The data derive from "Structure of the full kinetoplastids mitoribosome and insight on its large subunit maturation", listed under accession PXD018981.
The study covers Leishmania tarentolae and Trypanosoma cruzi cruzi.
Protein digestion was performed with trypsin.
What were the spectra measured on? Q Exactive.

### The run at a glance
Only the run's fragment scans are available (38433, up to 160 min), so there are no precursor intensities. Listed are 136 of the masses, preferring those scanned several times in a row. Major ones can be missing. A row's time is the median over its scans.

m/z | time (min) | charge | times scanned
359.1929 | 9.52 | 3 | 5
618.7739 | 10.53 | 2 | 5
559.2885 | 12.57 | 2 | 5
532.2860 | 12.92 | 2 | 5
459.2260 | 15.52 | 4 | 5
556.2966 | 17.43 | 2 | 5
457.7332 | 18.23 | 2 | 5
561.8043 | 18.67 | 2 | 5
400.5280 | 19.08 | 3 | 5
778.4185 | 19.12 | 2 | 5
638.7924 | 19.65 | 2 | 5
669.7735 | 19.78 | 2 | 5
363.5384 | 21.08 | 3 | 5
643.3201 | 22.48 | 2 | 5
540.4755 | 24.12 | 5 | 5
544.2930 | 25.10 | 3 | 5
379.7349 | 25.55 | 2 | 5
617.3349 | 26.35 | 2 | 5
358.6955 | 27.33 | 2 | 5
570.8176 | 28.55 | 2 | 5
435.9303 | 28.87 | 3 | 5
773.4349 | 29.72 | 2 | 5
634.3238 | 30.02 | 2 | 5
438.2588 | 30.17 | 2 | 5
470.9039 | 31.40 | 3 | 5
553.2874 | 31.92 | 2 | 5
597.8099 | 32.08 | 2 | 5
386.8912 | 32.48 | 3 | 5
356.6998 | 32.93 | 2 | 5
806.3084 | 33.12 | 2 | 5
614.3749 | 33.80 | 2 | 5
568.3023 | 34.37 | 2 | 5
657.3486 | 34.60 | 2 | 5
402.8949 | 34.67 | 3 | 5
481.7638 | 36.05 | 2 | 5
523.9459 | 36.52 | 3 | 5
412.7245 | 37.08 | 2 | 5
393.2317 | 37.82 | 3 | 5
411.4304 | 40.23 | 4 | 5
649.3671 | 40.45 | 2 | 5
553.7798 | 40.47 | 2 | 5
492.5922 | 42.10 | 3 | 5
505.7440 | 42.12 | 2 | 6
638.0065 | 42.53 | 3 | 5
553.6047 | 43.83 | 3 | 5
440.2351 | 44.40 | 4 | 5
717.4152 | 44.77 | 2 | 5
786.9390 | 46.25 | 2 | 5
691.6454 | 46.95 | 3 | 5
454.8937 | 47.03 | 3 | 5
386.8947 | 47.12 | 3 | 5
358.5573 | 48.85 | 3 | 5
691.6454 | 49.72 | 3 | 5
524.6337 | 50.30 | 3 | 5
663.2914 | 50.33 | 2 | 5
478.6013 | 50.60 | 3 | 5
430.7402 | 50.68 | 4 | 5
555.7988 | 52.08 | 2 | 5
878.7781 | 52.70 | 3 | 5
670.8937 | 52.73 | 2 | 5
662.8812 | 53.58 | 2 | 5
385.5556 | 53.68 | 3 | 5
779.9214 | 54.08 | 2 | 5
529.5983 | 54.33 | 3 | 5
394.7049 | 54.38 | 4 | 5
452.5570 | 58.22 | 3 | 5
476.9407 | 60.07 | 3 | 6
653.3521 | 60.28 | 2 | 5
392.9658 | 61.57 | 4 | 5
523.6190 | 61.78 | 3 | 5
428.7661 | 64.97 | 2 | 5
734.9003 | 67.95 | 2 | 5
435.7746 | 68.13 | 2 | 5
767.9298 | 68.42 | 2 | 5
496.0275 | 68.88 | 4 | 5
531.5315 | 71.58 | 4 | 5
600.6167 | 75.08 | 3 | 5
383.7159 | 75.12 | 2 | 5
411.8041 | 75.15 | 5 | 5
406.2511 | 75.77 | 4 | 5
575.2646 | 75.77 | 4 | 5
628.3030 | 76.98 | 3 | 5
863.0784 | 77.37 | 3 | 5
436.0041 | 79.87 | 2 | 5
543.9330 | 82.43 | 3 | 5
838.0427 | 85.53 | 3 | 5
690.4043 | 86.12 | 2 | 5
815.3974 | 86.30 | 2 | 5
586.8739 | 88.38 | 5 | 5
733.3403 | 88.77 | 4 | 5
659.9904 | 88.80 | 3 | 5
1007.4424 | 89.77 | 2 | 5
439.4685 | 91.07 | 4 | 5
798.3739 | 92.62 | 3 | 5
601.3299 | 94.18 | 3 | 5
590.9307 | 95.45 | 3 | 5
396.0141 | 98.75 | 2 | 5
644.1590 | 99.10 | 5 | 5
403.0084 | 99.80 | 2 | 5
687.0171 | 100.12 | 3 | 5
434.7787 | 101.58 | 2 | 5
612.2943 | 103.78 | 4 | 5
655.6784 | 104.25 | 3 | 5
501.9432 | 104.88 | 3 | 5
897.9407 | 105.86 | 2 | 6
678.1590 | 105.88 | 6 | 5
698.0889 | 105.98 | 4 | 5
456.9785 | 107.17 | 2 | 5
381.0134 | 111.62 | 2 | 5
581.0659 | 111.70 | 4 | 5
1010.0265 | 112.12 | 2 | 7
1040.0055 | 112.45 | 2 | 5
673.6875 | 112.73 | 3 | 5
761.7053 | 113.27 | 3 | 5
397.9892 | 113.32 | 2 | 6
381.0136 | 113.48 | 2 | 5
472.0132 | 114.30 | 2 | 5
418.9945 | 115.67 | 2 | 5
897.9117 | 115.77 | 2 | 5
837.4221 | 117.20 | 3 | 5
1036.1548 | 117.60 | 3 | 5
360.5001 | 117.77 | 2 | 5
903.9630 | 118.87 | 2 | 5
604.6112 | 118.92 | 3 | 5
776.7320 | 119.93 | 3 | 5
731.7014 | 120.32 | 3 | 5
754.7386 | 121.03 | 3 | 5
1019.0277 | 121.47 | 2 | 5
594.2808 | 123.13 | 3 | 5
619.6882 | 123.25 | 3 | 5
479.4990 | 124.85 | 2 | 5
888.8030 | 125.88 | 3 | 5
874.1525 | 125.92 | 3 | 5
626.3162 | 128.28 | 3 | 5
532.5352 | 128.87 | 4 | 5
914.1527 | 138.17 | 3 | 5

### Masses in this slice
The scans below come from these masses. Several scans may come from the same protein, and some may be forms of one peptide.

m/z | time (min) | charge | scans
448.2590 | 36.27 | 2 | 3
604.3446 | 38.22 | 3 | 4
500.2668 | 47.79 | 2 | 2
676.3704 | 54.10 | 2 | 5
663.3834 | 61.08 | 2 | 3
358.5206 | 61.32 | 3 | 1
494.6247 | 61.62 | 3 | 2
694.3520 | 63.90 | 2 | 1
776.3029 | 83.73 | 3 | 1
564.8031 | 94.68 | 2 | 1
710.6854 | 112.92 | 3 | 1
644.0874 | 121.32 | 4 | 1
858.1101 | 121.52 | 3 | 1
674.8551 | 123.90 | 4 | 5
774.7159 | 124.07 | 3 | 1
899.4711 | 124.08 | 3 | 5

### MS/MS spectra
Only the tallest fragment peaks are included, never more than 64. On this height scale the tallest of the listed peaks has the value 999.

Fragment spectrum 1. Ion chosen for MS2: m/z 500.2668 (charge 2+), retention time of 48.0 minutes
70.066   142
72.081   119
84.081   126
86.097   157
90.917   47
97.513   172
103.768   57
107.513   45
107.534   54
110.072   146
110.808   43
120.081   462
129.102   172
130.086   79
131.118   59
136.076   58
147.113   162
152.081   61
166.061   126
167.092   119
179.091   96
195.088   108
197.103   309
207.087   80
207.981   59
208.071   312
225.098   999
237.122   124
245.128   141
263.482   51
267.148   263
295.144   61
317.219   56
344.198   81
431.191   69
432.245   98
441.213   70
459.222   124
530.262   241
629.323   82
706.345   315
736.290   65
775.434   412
Matched peaks: 70.066 imm P; 72.081 imm V; 84.081 imm K-NH3; 110.072 imm H; 120.081 imm F; 129.102 y1-H2O; 130.086 y1-NH3; 147.113 y1; 197.103 a2; 207.087 b2-H2O; 225.098 b2; 245.128 internal PF; 317.219 y3; 344.198 internal PFV; 432.245 y4; 459.222 internal PFVD; 530.262 internal PFVDA; 775.434 y7
Possible identities:
* SHPFVDAVK 0.98

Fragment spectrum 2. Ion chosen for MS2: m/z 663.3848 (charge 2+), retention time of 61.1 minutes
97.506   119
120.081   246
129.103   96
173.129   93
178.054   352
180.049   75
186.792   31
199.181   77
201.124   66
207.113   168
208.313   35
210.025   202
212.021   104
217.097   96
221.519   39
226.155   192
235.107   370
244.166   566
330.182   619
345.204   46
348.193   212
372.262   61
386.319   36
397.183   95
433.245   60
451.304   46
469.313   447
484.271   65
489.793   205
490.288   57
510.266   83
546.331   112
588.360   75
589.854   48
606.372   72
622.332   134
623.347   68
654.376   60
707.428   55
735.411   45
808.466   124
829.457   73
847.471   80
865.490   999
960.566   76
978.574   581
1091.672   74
Matched peaks: 120.081 imm F; 129.103 y1-H2O; 173.129 internal SI-CO; 201.124 internal SI; 207.113 a2; 217.097 b2-H2O; 226.155 y2-H2O; 235.107 b2; 244.166 y2; 330.182 b3-H2O; 345.204 y6-H2O^2; 348.193 b3; 372.262 y3; 397.183 internal GTTH; 433.245 y8^2; 451.304 y4-H2O; 469.313 y4; 489.793 y9^2; 546.331 y10^2; 589.854 y11^2; 606.372 y5; 654.376 prec-H2O^2; 707.428 y6; 808.466 y7; 847.471 y8-H2O; 865.490 y8; 960.566 y9-H2O; 978.574 y9; 1091.672 y10
Possible identities:
* FSILGTTHPKPK 0.99

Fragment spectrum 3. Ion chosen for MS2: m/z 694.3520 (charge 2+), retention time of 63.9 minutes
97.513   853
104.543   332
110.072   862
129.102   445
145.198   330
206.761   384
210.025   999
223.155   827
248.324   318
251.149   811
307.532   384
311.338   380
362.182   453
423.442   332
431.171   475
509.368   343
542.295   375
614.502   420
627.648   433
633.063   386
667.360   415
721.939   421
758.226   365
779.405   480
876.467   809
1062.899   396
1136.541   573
Matched peaks: none made
Possible identities: unassigned

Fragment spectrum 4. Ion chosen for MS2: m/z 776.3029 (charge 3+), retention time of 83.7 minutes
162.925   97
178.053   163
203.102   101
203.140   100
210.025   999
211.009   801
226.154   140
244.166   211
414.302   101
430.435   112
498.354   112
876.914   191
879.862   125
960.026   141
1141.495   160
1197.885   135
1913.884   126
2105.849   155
Matched peaks: none made
Possible identities: not identified

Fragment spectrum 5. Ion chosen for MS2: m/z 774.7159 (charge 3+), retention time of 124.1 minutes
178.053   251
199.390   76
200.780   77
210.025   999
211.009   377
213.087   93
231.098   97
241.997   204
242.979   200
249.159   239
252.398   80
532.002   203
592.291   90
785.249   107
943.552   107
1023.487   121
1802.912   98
Matched peaks: none made
Possible identities: unidentified

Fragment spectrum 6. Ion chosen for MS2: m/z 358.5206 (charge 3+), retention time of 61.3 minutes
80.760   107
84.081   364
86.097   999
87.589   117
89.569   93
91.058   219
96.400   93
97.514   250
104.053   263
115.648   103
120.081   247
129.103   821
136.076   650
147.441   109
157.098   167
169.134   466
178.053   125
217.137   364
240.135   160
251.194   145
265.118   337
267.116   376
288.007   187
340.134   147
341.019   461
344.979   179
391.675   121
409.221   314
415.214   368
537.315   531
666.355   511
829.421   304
Matched peaks: 84.081 imm K-NH3; 86.097 imm L/I; 104.053 imm M; 120.081 imm F; 136.076 imm Y; 217.137 a2; 409.221 y3; 415.214 y6^2; 537.315 y4; 666.355 y5; 829.421 y6
Possible identities:
* LMYEKSFR 0.98

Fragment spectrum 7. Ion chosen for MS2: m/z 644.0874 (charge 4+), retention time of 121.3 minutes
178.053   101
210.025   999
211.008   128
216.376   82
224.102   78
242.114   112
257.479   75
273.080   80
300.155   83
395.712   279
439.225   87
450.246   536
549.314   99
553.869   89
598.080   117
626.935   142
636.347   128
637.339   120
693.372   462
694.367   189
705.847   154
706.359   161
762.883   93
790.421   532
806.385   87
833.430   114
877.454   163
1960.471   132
Matched peaks: 224.102 internal SPG-H2O; 242.114 internal SPG; 300.155 b3; 395.712 y8^2; 439.225 y9^2; 450.246 y4; 549.314 y5; 636.347 y6; 693.372 y7; 705.847 b13^2; 790.421 y8; 877.454 y9
Possible identities:
* IADLSHLKEMGSQITASPGSVGFAR selected as M+1 0.90

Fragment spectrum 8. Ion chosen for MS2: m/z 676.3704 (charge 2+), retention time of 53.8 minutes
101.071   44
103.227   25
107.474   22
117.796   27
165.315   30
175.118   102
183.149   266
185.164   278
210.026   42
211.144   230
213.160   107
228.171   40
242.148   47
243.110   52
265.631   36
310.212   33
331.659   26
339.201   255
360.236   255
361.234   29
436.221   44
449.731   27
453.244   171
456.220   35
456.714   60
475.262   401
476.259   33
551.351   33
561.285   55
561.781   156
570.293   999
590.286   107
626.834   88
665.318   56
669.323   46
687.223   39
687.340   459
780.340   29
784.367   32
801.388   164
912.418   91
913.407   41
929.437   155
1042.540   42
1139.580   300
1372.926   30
Matched peaks: none made
Possible identities: unknown

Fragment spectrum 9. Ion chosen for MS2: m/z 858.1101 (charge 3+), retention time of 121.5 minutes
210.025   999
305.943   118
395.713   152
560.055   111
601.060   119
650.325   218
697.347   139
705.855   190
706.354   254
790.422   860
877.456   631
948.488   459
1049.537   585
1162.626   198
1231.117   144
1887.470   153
Matched peaks: 395.713 y8^2; 697.347 b13-NH3^2; 705.855 b13^2; 706.354 b13^2 isotope; 790.422 y8; 877.456 y9; 948.488 y10; 1049.537 y11; 1162.626 y12
Possible identities:
* IADLSHLKEMGSQITASPGSVGFAR 0.60
* something unlisted 0.40

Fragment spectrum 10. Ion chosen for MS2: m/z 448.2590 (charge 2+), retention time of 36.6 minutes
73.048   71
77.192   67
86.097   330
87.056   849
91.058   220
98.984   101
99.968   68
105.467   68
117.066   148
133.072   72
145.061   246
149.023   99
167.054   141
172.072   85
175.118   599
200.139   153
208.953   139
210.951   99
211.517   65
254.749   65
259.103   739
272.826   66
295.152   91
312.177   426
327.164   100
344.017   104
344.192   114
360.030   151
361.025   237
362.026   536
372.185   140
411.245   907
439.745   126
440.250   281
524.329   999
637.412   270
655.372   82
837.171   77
Matched peaks: 86.097 imm L/I; 87.056 imm N; 117.066 a2; 145.061 b2; 172.072 internal GN; 175.118 y1; 259.103 b3; 295.152 y2-NH3; 312.177 y2; 344.192 a4; 372.185 b4; 411.245 y3; 439.745 prec-NH3^2; 524.329 y4; 637.412 y5
Possible identities:
* SGNILVHR 0.50
* SGNLLVHR 0.50
I/L variants: identical fragment masses.

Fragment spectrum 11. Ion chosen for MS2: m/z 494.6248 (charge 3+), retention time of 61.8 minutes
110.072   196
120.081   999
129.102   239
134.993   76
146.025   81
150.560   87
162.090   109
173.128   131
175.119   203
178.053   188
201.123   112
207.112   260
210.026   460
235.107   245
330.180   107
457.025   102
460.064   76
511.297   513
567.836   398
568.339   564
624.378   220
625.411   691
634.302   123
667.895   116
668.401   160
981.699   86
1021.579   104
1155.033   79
Relative to scan 2, the neutral mass is about 156.10 Da heavier. Recurring here: scan 2's b2. Shifted by that mass, divided by the ion's charge: that scan's y4 to 625.411 (y5 here), y8 to 1021.579 (y9 here), y8^2 to 511.297 (y9^2 here), y9^2 to 567.836 (y10^2 here), y10^2 to 624.378 (y11^2 here).
Matched peaks: 110.072 imm H; 120.081 imm F; 173.128 internal SI-CO; 175.119 y1; 201.123 internal SI; 207.112 a2; 235.107 b2; 330.180 b3-H2O; 511.297 y9^2; 567.836 y10^2; 624.378 y11^2; 625.411 y5; 667.895 y12^2; 668.401 y12^2 isotope; 1021.579 y9
Possible identities:
* FSILGTTHPKPKR 0.99

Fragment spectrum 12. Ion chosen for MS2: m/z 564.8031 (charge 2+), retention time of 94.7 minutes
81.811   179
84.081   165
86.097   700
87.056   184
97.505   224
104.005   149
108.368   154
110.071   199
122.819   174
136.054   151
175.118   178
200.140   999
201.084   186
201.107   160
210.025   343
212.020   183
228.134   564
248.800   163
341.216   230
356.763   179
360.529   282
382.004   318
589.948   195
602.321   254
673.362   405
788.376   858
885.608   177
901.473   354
Matched peaks: 86.097 imm L/I; 87.056 a1; 175.118 y1; 200.140 a2; 228.134 b2; 341.216 b3; 602.321 y6; 673.362 y7; 788.376 y8; 901.473 y9
Possible identities:
* NLIDAGADAIR 0.99

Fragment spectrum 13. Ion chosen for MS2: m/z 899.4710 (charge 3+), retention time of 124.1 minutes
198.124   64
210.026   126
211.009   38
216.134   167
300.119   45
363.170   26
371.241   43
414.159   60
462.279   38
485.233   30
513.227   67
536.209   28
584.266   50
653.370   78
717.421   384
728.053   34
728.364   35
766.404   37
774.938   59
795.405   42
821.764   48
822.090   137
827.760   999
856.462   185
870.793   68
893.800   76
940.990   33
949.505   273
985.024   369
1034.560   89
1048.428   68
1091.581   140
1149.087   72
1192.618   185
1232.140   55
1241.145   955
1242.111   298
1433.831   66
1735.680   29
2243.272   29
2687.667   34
Matched peaks: 198.124 b2-H2O; 216.134 b2; 300.119 internal PSD; 371.241 y3; 414.159 internal PSDN; 462.279 y7^2; 513.227 internal PSDNV; 584.266 internal PSDNVA; 653.370 y11^2; 717.421 y12^2; 728.364 b7; 774.938 y13^2; 795.405 y20^3; 827.760 y21^3; 856.462 y14^2; 893.800 prec-NH3^3; 940.990 y15-NH3^2; 949.505 y15^2; 985.024 y16^2; 1034.560 y17^2; 1091.581 y18^2; 1149.087 y19^2; 1192.618 y20^2; 1232.140 y21-H2O^2; 1241.145 y21^2; 1433.831 y12
Possible identities:
* SKPSDNVAWYDKGPVEWLPRPVR 0.99

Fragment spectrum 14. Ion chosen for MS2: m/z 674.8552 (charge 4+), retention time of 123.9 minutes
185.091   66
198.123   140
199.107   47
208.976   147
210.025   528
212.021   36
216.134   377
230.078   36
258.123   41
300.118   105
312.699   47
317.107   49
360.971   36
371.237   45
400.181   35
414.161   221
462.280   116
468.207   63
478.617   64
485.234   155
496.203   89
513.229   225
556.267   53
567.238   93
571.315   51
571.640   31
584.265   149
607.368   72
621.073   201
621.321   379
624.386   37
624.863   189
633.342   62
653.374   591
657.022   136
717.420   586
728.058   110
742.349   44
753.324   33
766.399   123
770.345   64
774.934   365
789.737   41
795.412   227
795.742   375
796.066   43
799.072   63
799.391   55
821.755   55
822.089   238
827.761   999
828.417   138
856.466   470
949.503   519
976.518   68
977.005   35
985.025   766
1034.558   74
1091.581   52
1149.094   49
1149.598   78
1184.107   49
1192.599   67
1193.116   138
Same neutral mass as scan 13, in a different charge state and at about the same time. Recurring here: that scan's y15^2, y16^2, y17^2, y18^2, y19^2, y20^2, y20^3 and y21^3.
Matched peaks: 185.091 internal PS; 198.123 b2-H2O; 199.107 b2-NH3; 216.134 b2; 230.078 internal DN; 258.123 b5^2; 300.118 internal PSD; 312.699 y5^2; 317.107 internal SDN; 371.237 y3; 400.181 internal DNVA; 414.161 internal PSDN; 462.280 y7^2; 478.617 y12^3; 513.229 internal PSDNV; 571.315 y14^3; 584.265 internal PSDNVA; 607.368 y5-NH3; 621.073 y21^4; 621.321 y21^4 isotope; 624.386 y5; 624.863 y10^2; 633.342 y15^3; 653.374 y11^2; 657.022 y16^3; 717.420 y12^2; 728.058 y18^3; 766.399 y19^3; 774.934 y13^2; 795.412 y20^3; 795.742 y20^3 isotope; 799.391 b8; 827.761 y21^3; 856.466 y14^2; 949.503 y15^2; 976.518 y16-NH3^2; 985.025 y16^2; 1034.558 y17^2; 1091.581 y18^2; 1149.094 y19^2; 1149.598 y19^2 isotope; 1184.107 y20-NH3^2; 1192.599 y20^2
Possible identities:
* SKPSDNVAWYDKGPVEWLPRPVR 0.99

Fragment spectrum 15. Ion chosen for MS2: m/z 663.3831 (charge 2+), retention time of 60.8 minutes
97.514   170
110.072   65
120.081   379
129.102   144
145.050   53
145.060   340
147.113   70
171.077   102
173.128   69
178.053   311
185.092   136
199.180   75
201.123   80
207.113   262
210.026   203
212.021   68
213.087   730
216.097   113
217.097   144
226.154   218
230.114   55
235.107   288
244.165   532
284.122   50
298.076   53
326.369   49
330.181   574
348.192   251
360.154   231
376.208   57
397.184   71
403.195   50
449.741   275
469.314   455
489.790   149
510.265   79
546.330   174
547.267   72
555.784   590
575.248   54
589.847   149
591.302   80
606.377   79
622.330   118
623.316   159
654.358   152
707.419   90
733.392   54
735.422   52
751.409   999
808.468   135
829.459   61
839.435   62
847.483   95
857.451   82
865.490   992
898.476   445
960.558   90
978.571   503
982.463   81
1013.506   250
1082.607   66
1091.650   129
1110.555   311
The same precursor as scan 2 and at about the same time. Shared peaks include that scan's y6, y7, y8, y9, y9^2, y10, y10^2 and y11^2.
Matched peaks: 110.072 imm H; 120.081 imm F; 129.102 y1-H2O; 147.113 y1; 173.128 internal SI-CO; 201.123 internal SI; 207.113 a2; 217.097 b2-H2O; 226.154 y2-H2O; 235.107 b2; 244.165 y2; 330.181 b3-H2O; 348.192 b3; 397.184 internal GTTH; 469.314 y4; 489.790 y9^2; 546.330 y10^2; 589.847 y11^2; 606.377 y5; 707.419 y6; 808.468 y7; 829.459 a8; 839.435 b8-H2O; 847.483 y8-H2O; 857.451 b8; 865.490 y8; 960.558 y9-H2O; 978.571 y9; 1082.607 b10; 1091.650 y10
Possible identities:
* FSILGTTHPKPK 0.99
Another precursor seems to contribute: SGAPDFPSTYRK [z=2] - 145.060 b2; 216.097 b3; 575.248 b6; 654.358 y5; 751.409 y6; 898.476 y7; 1013.506 y8; 1110.555 y9

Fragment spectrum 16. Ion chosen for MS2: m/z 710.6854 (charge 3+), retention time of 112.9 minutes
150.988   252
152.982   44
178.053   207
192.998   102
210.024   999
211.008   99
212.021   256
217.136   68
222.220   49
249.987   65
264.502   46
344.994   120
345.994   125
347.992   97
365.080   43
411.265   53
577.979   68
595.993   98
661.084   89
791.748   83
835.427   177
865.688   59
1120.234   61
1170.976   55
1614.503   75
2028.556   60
Matched peaks: none made
Possible identities: no confident match

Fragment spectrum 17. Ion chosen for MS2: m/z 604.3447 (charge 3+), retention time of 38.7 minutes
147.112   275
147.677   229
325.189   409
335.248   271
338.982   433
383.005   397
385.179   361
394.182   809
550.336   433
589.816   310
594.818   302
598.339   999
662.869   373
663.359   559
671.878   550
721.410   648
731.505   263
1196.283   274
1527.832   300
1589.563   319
Matched peaks: none made
Possible identities: no peptide assigned

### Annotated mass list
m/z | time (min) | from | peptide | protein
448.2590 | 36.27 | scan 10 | SGNILVHR (I or L uncertain) | Uncharacterized protein (A0A640K9I7)
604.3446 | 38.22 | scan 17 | not assigned | -
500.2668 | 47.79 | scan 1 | SHPFVDAVK | Putative GTP-binding protein (A0A2V2WGR0)
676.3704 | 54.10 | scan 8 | not assigned | -
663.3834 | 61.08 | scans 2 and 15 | FSILGTTHPKPK | Uncharacterized protein (A0A640KVA3)
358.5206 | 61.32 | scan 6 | LMYEKSFR | Uncharacterized protein (A0A640K9I7)
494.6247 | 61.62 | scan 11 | FSILGTTHPKPKR | Uncharacterized protein (A0A640KVA3)
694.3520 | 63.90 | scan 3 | not assigned | -
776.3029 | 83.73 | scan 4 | not assigned | -
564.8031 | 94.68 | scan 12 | NLIDAGADAIR | Inosine-5'-monophosphate dehydrogenase (A0A2V2WV57)
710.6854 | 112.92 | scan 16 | not assigned | -
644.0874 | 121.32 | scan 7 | IADLSHLKEMGSQITASPGSVGFAR selected as M+1 | Putative GTP-binding protein (A0A2V2WGR0)
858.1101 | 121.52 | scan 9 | IADLSHLKEMGSQITASPGSVGFAR (uncertain) | Putative GTP-binding protein (A0A2V2WGR0), if the peptide is right
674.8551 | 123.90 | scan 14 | SKPSDNVAWYDKGPVEWLPRPVR | Uncharacterized protein (A0A640KVA3)
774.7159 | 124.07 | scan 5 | not assigned | -
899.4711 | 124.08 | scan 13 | SKPSDNVAWYDKGPVEWLPRPVR | Uncharacterized protein (A0A640KVA3)

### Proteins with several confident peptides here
- Scans 1 and 7: 2 peptides of Putative GTP-binding protein (C3747_110g55, A0A2V2WGR0, Trypanosoma cruzi). These scans cover residues 13-21 and 66-90 of its 471 residues. Scan 9 may belong here too.
- Scans 2, 11, 13, 14 and 15: 3 peptides of Uncharacterized protein (LtaPh_3642500, A0A640KVA3, Leishmania tarentolae). These scans cover residues 15-27 and 38-60 of its 184 residues.
- Scans 6 and 10: 2 peptides of Uncharacterized protein (LtaPh_0704600, A0A640K9I7, Leishmania tarentolae). These scans cover residues 30-37 and 124-131 of its 166 residues.